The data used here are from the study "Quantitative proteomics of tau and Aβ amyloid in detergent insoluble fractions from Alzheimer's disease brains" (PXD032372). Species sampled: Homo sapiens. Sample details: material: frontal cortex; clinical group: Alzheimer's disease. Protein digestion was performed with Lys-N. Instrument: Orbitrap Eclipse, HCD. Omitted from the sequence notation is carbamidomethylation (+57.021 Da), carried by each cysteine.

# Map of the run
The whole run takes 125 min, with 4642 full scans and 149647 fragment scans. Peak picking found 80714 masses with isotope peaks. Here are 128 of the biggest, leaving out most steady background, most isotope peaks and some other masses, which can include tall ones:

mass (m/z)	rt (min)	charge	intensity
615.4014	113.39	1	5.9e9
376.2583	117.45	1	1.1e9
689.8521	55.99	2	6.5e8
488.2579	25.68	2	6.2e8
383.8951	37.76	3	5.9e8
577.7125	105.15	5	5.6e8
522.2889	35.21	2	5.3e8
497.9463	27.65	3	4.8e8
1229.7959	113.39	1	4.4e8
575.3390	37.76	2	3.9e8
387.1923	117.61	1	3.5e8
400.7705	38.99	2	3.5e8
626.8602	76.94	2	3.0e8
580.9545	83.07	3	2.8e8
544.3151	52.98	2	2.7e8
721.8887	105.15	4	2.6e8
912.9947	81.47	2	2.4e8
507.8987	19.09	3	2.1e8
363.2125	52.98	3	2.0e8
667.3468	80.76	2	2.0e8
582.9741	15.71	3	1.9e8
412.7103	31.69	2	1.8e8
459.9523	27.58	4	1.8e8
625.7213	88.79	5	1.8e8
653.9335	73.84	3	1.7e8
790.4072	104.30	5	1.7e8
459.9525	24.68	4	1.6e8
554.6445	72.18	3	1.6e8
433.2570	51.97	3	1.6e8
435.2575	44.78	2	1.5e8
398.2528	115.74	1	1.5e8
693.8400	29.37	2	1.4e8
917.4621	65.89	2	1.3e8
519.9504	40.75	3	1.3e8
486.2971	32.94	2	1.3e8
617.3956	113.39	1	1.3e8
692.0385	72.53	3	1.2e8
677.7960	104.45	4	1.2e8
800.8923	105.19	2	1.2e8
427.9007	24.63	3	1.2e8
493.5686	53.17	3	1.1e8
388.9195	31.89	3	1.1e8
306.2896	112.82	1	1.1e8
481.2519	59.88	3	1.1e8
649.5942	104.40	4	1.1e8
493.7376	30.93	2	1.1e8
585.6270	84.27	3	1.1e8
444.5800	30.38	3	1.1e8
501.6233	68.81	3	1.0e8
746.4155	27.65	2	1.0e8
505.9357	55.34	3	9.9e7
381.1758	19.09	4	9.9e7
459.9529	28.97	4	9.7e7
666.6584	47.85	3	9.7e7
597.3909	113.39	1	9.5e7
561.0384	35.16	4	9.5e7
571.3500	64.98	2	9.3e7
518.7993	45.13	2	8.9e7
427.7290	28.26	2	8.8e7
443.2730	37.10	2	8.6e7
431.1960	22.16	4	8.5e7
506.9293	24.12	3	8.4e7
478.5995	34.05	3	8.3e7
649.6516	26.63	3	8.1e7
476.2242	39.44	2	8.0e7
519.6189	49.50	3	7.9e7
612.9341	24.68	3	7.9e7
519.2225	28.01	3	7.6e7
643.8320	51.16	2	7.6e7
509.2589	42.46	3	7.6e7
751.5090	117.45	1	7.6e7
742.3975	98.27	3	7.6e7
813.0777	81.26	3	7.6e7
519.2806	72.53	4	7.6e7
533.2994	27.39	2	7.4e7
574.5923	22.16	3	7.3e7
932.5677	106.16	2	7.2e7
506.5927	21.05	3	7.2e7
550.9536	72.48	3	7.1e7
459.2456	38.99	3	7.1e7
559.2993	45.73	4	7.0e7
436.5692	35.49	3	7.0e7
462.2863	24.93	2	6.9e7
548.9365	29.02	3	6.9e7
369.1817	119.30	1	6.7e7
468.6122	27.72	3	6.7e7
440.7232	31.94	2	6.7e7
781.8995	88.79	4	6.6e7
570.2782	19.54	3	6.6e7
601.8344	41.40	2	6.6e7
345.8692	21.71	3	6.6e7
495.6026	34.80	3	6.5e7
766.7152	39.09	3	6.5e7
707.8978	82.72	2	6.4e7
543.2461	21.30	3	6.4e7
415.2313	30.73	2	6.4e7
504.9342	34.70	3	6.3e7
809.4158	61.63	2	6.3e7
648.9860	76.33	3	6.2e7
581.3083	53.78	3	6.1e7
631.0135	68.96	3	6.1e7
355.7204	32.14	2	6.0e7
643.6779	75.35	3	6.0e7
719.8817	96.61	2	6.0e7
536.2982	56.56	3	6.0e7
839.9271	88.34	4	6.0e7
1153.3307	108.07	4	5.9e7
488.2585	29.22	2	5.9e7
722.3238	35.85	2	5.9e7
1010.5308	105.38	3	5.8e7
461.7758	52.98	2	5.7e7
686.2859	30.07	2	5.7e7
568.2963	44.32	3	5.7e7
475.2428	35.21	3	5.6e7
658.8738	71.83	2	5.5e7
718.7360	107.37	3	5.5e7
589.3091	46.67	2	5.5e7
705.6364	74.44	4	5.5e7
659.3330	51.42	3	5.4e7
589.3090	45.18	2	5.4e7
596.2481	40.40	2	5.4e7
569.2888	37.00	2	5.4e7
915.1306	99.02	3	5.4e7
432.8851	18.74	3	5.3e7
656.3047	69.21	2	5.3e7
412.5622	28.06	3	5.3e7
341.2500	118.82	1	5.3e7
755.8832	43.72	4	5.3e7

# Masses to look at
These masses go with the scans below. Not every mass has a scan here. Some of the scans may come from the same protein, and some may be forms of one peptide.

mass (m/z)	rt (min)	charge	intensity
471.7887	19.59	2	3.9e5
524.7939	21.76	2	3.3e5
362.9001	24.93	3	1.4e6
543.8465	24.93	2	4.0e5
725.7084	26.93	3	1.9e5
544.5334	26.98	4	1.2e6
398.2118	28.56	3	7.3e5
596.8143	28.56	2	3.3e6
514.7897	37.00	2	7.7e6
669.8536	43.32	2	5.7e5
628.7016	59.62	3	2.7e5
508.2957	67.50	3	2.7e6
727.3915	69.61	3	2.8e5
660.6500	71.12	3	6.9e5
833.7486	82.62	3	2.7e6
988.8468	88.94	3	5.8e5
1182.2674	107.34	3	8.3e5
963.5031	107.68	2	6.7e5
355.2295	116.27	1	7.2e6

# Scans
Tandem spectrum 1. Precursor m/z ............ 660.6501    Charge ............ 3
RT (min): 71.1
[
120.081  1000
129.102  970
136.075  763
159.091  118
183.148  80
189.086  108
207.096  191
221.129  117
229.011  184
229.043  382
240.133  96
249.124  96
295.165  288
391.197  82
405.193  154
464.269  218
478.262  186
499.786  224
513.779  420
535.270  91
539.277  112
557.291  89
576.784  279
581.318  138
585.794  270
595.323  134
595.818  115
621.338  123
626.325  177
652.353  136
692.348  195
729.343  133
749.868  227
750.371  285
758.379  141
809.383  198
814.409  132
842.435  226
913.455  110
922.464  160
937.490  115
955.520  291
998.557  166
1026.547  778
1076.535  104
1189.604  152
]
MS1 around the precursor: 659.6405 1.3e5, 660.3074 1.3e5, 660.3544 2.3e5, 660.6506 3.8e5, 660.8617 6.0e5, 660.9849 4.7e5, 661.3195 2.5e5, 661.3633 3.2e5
Putative peptide: KEIEN(deam)GHIFTVNDQFTS
How sure: 80%
Other candidates: none
From: Cullin-3 (CUL3, Q13618), if the peptide is right
Peak identities:
- 207.10: y2
- 809.38: b7
- 405.19: b7^2
- 922.46: b8
- 535.27: b9^2
- 585.79: b10^2
- 692.35: b12^2
- 749.87: b13^2
- 189.09: y2-18
- 240.13: b2-18
- 576.78: b10-18^2
- 626.33: b11-18^2
- 120.08: imm F
- 750.37: b13^2+i

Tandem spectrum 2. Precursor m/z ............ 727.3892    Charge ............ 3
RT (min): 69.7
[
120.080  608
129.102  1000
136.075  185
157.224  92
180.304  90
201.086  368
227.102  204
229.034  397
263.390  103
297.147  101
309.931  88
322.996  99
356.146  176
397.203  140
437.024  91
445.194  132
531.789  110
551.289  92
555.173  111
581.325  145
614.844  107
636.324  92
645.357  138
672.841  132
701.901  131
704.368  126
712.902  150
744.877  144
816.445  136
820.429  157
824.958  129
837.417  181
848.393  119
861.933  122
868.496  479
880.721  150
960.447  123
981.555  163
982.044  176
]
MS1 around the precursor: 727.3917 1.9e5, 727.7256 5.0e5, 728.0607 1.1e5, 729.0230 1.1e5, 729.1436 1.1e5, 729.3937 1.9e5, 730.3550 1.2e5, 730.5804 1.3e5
Putative peptide: KGTFESGLKGGVKIVFSPEEA
How sure: 90%
Other candidates: none
From: Succinate--CoA ligase [ADP-forming] subunit beta, mitochondrial (SUCLA2, Q9P2R7)
Peak identities:
- 445.19: y4
- 820.43: b8
- 531.79: b11^2
- 581.33: b12^2
- 645.36: b13^2
- 701.90: b14^2
- 868.50: b17^2
- 981.56: b19^2
- 201.09: y2-18
- 551.29: y10-17^2
- 356.15: internal-PEE
- 120.08: imm F

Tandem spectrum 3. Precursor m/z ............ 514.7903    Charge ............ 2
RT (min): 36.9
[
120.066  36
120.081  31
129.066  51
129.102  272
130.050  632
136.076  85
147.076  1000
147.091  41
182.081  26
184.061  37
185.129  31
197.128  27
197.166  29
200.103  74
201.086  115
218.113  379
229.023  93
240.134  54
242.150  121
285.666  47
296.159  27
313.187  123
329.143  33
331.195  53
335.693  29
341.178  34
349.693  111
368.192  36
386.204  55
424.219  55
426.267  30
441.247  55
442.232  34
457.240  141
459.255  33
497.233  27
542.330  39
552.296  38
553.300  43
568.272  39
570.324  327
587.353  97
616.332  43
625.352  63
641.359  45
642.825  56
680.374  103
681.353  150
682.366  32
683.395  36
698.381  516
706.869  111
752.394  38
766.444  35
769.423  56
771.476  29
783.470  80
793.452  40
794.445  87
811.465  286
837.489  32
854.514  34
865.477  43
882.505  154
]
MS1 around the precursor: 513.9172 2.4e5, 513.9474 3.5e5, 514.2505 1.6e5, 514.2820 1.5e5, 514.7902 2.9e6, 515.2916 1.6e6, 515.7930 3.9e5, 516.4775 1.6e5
Putative peptide: KEQALQLAQ
How sure: 99%
Other candidates: none
From: Succinate--CoA ligase [ADP-forming] subunit beta, mitochondrial (SUCLA2, Q9P2R7)
Peak identities:
- 147.08: y1
- 218.11: y2
- 331.20: y3
- 459.26: y4
- 386.20: b3
- 457.24: b4
- 570.32: b5
- 285.67: b5^2
- 698.38: b6
- 349.69: b6^2
- 811.47: b7
- 882.51: b8
- 129.07: y1-18
- 130.05: y1-17
- 200.10: y2-18
- 201.09: y2-17
- 313.19: y3-18
- 441.25: y4-18
- 442.23: y4-17
- 240.13: b2-18
- 368.19: b3-18
- 553.30: b5-17
- 680.37: b6-18
- 681.35: b6-17
- 341.18: b6-17^2
- 793.45: b7-18
- 794.45: b7-17
- 865.48: b8-17
- 542.33: a5
- 783.47: a7
- 854.51: a8
- 185.13: internal-AL
- 242.15: internal-LQ
- 329.14: internal-EQA

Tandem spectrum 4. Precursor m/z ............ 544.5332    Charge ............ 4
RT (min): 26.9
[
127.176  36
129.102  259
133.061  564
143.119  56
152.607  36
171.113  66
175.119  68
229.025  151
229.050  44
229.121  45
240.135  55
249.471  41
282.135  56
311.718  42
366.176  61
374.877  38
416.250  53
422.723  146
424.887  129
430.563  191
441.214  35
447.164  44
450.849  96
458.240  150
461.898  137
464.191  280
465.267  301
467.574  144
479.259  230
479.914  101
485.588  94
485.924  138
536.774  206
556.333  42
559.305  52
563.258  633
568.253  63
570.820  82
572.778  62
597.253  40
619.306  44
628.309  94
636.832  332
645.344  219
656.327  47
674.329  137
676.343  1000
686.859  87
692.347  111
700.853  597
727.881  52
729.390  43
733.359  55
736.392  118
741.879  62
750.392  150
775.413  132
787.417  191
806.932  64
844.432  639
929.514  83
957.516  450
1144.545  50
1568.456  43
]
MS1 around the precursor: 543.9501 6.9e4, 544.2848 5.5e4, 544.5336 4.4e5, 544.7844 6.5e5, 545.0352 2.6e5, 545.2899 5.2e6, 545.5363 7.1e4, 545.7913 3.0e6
Putative peptide: KQTGEKGRICNQVLVCER
How sure: 90%
Other candidates: none
From: Succinate--CoA ligase [ADP-forming] subunit beta, mitochondrial (SUCLA2, Q9P2R7)
Peak identities:
- 175.12: y1
- 464.19: y3
- 563.26: y4
- 282.14: y4^2
- 676.34: y5
- 775.41: y6
- 729.39: b7
- 636.83: b11^2
- 424.89: b11^3
- 700.85: b12^2
- 467.57: b12^3
- 750.39: b13^2
- 806.93: b14^2
- 447.16: y3-17
- 240.14: b2-17
- 628.31: b11-17^2
- 692.35: b12-17^2
- 741.88: b13-17^2
Probable co-eluting peptide: KKCAADLGLN (2+), giving y1 133.06, y4 416.25, b5 559.31, b6 674.33, b7 787.42, b8 844.43, b9 957.52

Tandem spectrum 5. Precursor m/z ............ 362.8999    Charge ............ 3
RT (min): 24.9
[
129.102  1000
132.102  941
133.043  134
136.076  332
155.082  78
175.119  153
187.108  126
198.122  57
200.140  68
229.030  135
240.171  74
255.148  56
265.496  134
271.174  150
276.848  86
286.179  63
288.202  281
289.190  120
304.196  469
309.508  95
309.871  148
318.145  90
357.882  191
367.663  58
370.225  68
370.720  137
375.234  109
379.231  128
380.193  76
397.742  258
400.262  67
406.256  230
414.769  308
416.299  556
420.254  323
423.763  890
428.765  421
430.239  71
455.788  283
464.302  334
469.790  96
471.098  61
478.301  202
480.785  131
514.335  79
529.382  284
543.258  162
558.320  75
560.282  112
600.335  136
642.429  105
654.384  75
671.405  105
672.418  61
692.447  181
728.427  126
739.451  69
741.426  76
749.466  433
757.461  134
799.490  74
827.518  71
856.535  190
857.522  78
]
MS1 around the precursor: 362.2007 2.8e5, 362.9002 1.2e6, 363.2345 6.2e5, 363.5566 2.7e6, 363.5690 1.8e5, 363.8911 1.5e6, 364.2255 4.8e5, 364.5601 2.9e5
Putative peptide: KKLGSKDVVI
How sure: 99%
Other candidates: none
From: Succinate--CoA ligase [ADP-forming] subunit beta, mitochondrial (SUCLA2, Q9P2R7)
Peak identities:
- 132.10: y1
- 129.10: b2^2
- 514.34: b5
- 642.43: b6
- 757.46: b7
- 379.23: b7^2
- 428.77: b8^2
- 478.30: b9^2
- 240.17: b2-17
- 739.45: b7-18
- 370.23: b7-18^2
- 370.72: b7-17^2
- 420.25: b8-17^2
- 469.79: b9-17^2
Probable co-eluting peptide: KNPGYIKLR (3+), giving y1 175.12, y2 288.20, y3 416.30, y4 529.38, b5 560.28, y5 692.45, y6 749.47

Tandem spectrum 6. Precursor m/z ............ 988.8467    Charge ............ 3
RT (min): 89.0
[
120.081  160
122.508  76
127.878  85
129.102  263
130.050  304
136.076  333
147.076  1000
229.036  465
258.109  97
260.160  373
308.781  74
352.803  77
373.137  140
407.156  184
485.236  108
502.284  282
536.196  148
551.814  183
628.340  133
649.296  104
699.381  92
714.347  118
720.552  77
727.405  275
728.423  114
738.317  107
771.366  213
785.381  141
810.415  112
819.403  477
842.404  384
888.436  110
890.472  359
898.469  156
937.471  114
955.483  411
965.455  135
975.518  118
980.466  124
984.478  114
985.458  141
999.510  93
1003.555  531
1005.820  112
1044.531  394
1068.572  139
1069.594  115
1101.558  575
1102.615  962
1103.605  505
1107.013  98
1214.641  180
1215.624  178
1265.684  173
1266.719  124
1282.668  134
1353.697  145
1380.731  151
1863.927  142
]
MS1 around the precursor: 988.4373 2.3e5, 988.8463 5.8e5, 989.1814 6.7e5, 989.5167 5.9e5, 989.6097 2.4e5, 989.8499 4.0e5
Putative peptide: KGSVAGGAVYLVYDQELLGPSDKSQAALQ
How sure: 90%
Other candidates: none
From: MICOS complex subunit MIC13 (MICOS13, Q5XKP0)
Peak identities:
- 147.08: y1
- 260.16: y2
- 1044.53: y10
- 1101.56: y11
- 1214.64: y12
- 628.34: b8
- 727.41: b9
- 890.47: b10
- 1003.56: b11
- 502.28: b11^2
- 1102.62: b12
- 551.81: b12^2
- 1265.68: b13
- 1380.73: b14
- 819.40: b16^2
- 130.05: y1-17
- 810.42: b16-18^2
- 258.11: internal-QE
- 373.14: internal-DQE
- 407.16: internal-YDQ
- 536.20: internal-YDQE
- 136.08: imm Y

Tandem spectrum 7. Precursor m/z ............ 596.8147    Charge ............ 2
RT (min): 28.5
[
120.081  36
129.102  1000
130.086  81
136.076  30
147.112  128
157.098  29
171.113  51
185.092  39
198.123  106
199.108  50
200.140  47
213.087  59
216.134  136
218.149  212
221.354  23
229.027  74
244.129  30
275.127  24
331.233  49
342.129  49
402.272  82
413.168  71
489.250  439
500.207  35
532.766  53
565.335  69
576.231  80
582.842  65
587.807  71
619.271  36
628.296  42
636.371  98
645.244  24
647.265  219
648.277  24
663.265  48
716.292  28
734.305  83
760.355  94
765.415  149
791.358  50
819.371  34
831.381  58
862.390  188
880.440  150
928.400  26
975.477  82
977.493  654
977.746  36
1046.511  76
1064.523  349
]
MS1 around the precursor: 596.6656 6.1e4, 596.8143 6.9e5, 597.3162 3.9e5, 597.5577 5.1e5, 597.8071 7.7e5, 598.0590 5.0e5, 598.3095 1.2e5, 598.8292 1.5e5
Putative peptide: KSPDEAYAIAK
How sure: 99%
Other candidates: none
From: Succinate--CoA ligase [ADP-forming] subunit beta, mitochondrial (SUCLA2, Q9P2R7)
Peak identities:
- 147.11: y1
- 218.15: y2
- 331.23: y3
- 402.27: y4
- 565.34: y5
- 636.37: y6
- 765.42: y7
- 880.44: y8
- 977.49: y9
- 489.25: y9^2
- 1064.52: y10
- 532.77: y10^2
- 216.13: b2
- 628.30: b6
- 791.36: b7
- 862.39: b8
- 975.48: b9
- 1046.51: b10
- 129.10: y1-18
- 130.09: y1-17
- 200.14: y2-18
- 198.12: b2-18
- 199.11: b2-17
- 587.81: parent-18^2
- 157.10: internal-SP-28
- 185.09: internal-SP
- 213.09: internal-PD
- 342.13: internal-PDE
- 413.17: internal-PDEA
- 576.23: internal-PDEAY
- 647.27: internal-PDEAYA
- 136.08: imm Y

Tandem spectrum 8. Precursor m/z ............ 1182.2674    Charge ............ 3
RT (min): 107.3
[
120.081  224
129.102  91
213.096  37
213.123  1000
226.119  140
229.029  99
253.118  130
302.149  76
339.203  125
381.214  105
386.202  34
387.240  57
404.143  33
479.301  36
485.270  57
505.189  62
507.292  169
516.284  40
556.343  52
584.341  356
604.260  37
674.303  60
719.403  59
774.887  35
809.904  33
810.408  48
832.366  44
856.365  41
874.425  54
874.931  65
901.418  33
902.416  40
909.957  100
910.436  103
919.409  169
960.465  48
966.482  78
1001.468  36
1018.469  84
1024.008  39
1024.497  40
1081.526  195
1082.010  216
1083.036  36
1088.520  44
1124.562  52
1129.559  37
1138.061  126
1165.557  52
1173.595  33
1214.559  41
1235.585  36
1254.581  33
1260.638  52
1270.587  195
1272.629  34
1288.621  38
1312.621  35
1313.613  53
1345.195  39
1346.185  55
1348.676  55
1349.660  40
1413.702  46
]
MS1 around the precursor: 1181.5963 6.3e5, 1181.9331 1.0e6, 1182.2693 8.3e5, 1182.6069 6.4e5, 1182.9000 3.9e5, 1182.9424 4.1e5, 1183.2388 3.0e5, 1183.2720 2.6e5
Putative peptide: KAGEVVPPAMYQFSQYVCQQTGLQIPQLPAPP as its M+2 isotope
How sure: 55%
Other candidates: none
From: MICOS complex subunit MIC13 (MICOS13, Q5XKP0), if the peptide is right
Peak identities:
- 213.12: y2
- 381.21: y4
- 719.40: y7
- 386.20: b4
- 485.27: b5
- 584.34: b6
- 1235.59: b22^2
- 120.08: b3-18^2
- 556.34: a6
- 339.20: internal-QIP
- 507.29: internal-PQLPA

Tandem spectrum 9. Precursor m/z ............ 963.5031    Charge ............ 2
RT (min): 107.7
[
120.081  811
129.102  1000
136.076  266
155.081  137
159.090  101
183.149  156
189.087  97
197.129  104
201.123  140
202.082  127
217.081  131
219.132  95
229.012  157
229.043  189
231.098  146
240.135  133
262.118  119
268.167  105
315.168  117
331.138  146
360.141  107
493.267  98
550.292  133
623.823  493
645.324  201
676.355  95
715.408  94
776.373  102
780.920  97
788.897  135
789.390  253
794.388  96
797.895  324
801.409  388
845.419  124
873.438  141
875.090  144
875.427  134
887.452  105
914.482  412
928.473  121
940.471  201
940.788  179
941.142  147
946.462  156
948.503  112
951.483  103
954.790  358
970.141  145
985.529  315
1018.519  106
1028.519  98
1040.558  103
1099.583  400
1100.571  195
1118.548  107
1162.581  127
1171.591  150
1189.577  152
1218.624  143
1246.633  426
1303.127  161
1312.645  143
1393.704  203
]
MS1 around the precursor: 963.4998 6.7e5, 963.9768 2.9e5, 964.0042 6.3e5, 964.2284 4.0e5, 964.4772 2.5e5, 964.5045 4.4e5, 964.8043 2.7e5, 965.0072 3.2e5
Putative peptide: KAGATSEGVLANFFNSLLS
How sure: 99%
Other candidates: none
From: Cytoplasmic dynein 1 light intermediate chain 1 (DYNC1LI1, Q9Y6G9)
Peak identities:
- 219.13: y2
- 645.32: b7
- 801.41: b9
- 914.48: b10
- 985.53: b11
- 493.27: b11^2
- 1099.58: b12
- 550.29: b12^2
- 1246.63: b13
- 623.82: b13^2
- 1393.70: b14
- 797.90: b16^2
- 201.12: y2-18
- 240.14: b3-17
- 788.90: b16-18^2
- 789.39: b16-17^2
- 845.42: b17-18^2
- 189.09: internal-TS
- 202.08: internal-NS
- 217.08: internal-SE
- 262.12: internal-NF
- 315.17: internal-NSL
- 120.08: imm F

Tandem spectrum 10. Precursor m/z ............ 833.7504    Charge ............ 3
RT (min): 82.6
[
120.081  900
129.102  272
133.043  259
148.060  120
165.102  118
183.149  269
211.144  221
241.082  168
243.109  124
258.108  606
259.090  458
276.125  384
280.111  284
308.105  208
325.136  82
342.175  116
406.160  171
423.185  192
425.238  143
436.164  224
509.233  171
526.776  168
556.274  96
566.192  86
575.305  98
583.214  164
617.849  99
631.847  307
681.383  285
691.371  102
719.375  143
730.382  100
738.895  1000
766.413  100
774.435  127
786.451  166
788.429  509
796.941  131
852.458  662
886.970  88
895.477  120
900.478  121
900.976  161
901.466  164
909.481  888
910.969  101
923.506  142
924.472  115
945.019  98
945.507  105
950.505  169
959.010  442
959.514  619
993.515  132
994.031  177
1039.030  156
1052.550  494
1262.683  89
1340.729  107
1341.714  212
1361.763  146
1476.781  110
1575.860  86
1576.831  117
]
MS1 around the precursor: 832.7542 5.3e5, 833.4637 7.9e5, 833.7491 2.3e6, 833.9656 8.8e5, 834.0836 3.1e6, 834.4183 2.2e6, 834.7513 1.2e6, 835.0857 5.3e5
Putative peptide: KPVNTFVHEPLVDVQNVCFQE
How sure: 99%
Other candidates: none
From: Ribonuclease pancreatic (RNASE1, P07998)
Peak identities:
- 148.06: y1
- 423.19: y3
- 583.21: y4
- 786.45: b7
- 923.51: b8
- 1052.55: b9
- 526.78: b9^2
- 575.31: b10^2
- 1262.68: b11
- 631.85: b11^2
- 1361.76: b12
- 681.38: b12^2
- 1476.78: b13
- 738.90: b13^2
- 1575.86: b14
- 788.43: b14^2
- 852.46: b15^2
- 909.48: b16^2
- 959.01: b17^2
- 1039.03: b18^2
- 258.11: y2-18
- 259.09: y2-17
- 406.16: y3-17
- 566.19: y4-17
- 730.38: b13-17^2
- 900.48: b16-18^2
- 900.98: b16-17^2
- 950.51: b17-17^2
- 183.15: internal-PL-28
- 211.14: internal-PL
- 243.11: internal-QN
- 280.11: internal-CF-28
- 308.11: internal-CF
- 342.18: internal-VQN
- 425.24: internal-PLVD
- 436.16: internal-CFQ
- 120.08: imm F
- 133.04: imm C(cam)
- 959.51: b17^2+i

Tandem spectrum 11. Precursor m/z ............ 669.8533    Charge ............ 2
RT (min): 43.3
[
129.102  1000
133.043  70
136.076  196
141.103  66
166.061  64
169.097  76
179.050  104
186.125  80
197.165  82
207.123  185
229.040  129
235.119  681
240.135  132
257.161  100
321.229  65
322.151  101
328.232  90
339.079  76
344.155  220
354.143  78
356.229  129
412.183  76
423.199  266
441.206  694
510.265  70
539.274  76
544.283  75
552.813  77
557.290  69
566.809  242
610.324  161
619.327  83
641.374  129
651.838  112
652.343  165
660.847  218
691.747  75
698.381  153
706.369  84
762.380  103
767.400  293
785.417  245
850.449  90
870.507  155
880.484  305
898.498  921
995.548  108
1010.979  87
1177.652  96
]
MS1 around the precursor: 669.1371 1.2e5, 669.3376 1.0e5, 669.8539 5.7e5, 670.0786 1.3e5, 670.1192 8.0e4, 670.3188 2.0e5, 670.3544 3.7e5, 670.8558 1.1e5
Putative peptide: KGAVDGGLSIPHST
How sure: 99%
Other candidates: none
From: Large ribosomal subunit protein uL18 (RPL5, P46777)
Peak identities:
- 344.16: y3
- 441.21: y4
- 186.13: b2
- 257.16: b3
- 356.23: b4
- 698.38: b8
- 785.42: b9
- 898.50: b10
- 995.55: b11
- 566.81: b12^2
- 610.32: b13^2
- 423.20: y4-18
- 850.45: y9-18
- 169.10: b2-17
- 240.14: b3-17
- 510.27: b6-18
- 767.40: b9-18
- 880.48: b10-18
- 328.23: a4
- 870.51: a10
- 660.85: parent-18^2
- 207.12: internal-PH-28
- 235.12: internal-PH
- 322.15: internal-PHS

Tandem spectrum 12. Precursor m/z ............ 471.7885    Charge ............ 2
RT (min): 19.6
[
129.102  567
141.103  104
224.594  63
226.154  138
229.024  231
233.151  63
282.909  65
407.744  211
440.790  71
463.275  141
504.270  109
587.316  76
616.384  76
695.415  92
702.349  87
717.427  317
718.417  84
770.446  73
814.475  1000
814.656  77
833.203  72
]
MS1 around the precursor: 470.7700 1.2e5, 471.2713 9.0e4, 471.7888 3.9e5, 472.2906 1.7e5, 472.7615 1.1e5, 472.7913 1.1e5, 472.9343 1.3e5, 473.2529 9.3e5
Putative peptide: KPTQRVLT
How sure: 90%
Other candidates: none
From: Cullin-3 (CUL3, Q13618)
Peak identities:
- 233.15: y2
- 616.38: y5
- 717.43: y6
- 814.48: y7
- 407.74: y7^2
- 226.15: b2
- 463.28: parent-17^2

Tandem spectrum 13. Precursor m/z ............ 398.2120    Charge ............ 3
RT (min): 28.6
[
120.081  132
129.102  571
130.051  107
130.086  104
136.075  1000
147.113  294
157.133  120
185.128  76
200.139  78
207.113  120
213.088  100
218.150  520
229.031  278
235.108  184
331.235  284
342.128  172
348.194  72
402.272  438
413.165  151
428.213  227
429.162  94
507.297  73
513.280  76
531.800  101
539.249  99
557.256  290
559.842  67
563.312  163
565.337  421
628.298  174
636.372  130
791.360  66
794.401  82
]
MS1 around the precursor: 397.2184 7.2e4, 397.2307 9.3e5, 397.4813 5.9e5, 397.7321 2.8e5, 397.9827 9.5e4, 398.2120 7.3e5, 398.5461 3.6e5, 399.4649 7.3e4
The same neutral mass as scan 7, at another charge and at about the same time. The peaks in common include that scan's b6, b7, y1, y2, y3, y4, y5 and y6.
Putative peptide: KSPDEAYAIAK
How sure: 99%
Other candidates: none
From: Succinate--CoA ligase [ADP-forming] subunit beta, mitochondrial (SUCLA2, Q9P2R7)
Peak identities:
- 147.11: y1
- 218.15: y2
- 331.24: y3
- 402.27: y4
- 565.34: y5
- 636.37: y6
- 428.21: b4
- 557.26: b5
- 628.30: b6
- 791.36: b7
- 129.10: y1-18
- 130.09: y1-17
- 200.14: y2-18
- 539.25: b5-18
- 157.13: internal-AI-28
- 185.13: internal-AI
- 207.11: internal-AY-28
- 213.09: internal-PD
- 235.11: internal-AY
- 342.13: internal-PDE
- 348.19: internal-YAI
- 413.17: internal-PDEA
- 429.16: internal-SPDE
- 136.08: imm Y

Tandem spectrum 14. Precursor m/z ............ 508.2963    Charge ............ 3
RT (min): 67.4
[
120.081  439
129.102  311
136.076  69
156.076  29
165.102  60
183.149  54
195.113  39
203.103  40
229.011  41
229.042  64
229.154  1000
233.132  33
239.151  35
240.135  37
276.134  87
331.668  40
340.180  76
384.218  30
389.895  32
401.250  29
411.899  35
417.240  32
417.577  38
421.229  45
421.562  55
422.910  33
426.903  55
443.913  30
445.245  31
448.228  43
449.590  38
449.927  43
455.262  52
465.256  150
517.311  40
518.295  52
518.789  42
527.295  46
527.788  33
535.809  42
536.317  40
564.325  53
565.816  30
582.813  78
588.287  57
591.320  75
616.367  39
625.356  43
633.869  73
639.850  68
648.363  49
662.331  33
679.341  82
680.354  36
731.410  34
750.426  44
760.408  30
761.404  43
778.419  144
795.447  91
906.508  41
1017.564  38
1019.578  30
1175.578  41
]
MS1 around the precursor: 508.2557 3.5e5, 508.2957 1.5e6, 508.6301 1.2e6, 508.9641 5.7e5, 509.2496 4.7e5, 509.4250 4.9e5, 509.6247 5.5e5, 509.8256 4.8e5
Putative peptide: KQAHVDVKFQLPI
How sure: 99%
Other candidates: none
From: Succinate--CoA ligase [ADP-forming] subunit beta, mitochondrial (SUCLA2, Q9P2R7)
Peak identities:
- 229.15: y2
- 633.87: y11^2
- 422.91: y11^3
- 465.26: b4
- 233.13: b4^2
- 564.33: b5
- 340.18: b6^2
- 778.42: b7
- 906.51: b8
- 527.30: b9^2
- 591.32: b10^2
- 239.15: b2-18
- 240.14: b2-17
- 120.08: b2-18^2
- 448.23: b4-17
- 331.67: b6-17^2
- 760.41: b7-18
- 445.25: b8-17^2
- 518.30: b9-18^2
- 582.81: b10-17^2
- 750.43: a7
- 276.13: internal-FQ
- 517.31: internal-KFQL

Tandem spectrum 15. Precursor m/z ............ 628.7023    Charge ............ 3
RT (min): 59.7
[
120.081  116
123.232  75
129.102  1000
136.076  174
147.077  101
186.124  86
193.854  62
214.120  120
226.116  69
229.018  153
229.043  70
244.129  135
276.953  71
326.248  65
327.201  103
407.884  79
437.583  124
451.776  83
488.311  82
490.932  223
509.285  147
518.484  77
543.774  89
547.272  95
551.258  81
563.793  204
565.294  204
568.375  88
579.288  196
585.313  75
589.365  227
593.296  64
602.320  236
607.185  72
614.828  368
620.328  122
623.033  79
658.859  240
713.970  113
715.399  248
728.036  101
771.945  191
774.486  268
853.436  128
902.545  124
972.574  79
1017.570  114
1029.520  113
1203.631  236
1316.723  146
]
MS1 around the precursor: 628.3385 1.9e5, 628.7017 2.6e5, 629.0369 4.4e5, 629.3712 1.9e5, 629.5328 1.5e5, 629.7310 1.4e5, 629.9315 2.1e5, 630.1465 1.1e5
Putative peptide: KNVLLLGEDGAGKTSLIR
How sure: 99%
Other candidates: none
From: Cytoplasmic dynein 1 light intermediate chain 1 (DYNC1LI1, Q9Y6G9)
Peak identities:
- 488.31: y4
- 589.37: y5
- 774.49: y7
- 902.55: y9
- 451.78: y9^2
- 1017.57: y10
- 509.29: y10^2
- 1203.63: y12
- 602.32: y12^2
- 1316.72: y13
- 658.86: y13^2
- 715.40: y14^2
- 771.95: y15^2
- 568.38: b5
- 565.29: y11-17^2
- 226.12: b2-17
- 623.03: parent-17^3
- 327.20: internal-NVL

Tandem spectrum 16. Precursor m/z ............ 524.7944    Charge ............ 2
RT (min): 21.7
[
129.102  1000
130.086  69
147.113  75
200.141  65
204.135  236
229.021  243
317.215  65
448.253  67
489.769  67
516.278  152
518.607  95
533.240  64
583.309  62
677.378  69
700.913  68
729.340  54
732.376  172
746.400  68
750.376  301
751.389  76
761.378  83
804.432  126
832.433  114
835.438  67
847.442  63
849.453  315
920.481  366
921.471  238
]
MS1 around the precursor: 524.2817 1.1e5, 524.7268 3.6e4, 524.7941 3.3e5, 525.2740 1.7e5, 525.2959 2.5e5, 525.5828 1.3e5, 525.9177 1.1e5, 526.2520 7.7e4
Putative peptide: KAVSSQMIGK
How sure: 99%
Other candidates: none
From: Succinate--CoA ligase [ADP-forming] subunit beta, mitochondrial (SUCLA2, Q9P2R7)
Peak identities:
- 147.11: y1
- 204.14: y2
- 317.22: y3
- 448.25: y4
- 750.38: y7
- 849.45: y8
- 920.48: y9
- 200.14: b2
- 732.38: b7
- 129.10: y1-18
- 130.09: y1-17
- 832.43: y8-17
- 583.31: b6-18
- 516.28: parent-17^2

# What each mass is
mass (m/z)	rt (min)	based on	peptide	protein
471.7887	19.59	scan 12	KPTQRVLT	CUL3
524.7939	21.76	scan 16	KAVSSQMIGK	SUCLA2
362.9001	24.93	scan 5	KKLGSKDVVI	SUCLA2
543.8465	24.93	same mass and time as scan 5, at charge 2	KKLGSKDVVI	SUCLA2
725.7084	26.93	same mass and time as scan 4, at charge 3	KQTGEKGRICNQVLVCER	SUCLA2
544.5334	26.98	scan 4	KQTGEKGRICNQVLVCER	SUCLA2
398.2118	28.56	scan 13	KSPDEAYAIAK	SUCLA2
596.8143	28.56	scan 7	KSPDEAYAIAK	SUCLA2
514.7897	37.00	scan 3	KEQALQLAQ	SUCLA2
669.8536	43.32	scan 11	KGAVDGGLSIPHST	RPL5
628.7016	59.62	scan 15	KNVLLLGEDGAGKTSLIR	DYNC1LI1
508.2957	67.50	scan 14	KQAHVDVKFQLPI	SUCLA2
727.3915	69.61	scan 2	KGTFESGLKGGVKIVFSPEEA	SUCLA2
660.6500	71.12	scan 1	KEIEN(deam)GHIFTVNDQFTS (uncertain)	CUL3, if the peptide is right
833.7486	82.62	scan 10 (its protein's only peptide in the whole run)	KPVNTFVHEPLVDVQNVCFQE	RNASE1 (rests on one peptide)
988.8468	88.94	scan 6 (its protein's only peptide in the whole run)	KGSVAGGAVYLVYDQELLGPSDKSQAALQ	MICOS13 (rests on one peptide)
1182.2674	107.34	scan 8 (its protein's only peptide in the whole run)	KAGEVVPPAMYQFSQYVCQQTGLQIPQLPAPP as its M+2 isotope (uncertain)	MICOS13, if the peptide is right (rests on one peptide)
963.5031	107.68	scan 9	KAGATSEGVLANFFNSLLS	DYNC1LI1
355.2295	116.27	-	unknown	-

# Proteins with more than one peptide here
- Scans 2, 3, 4, 5, 7, 13, 14 and 16: 7 peptides of Succinate--CoA ligase [ADP-forming] subunit beta, mitochondrial (SUCLA2, Q9P2R7). These scans cover residues 78-97, 108-138, 143-160, 216-224 and 451-463 of its 463 residues.
- Scans 9 and 15: 2 peptides of Cytoplasmic dynein 1 light intermediate chain 1 (DYNC1LI1, Q9Y6G9). These scans cover residues 68-85 and 435-453 of its 523 residues.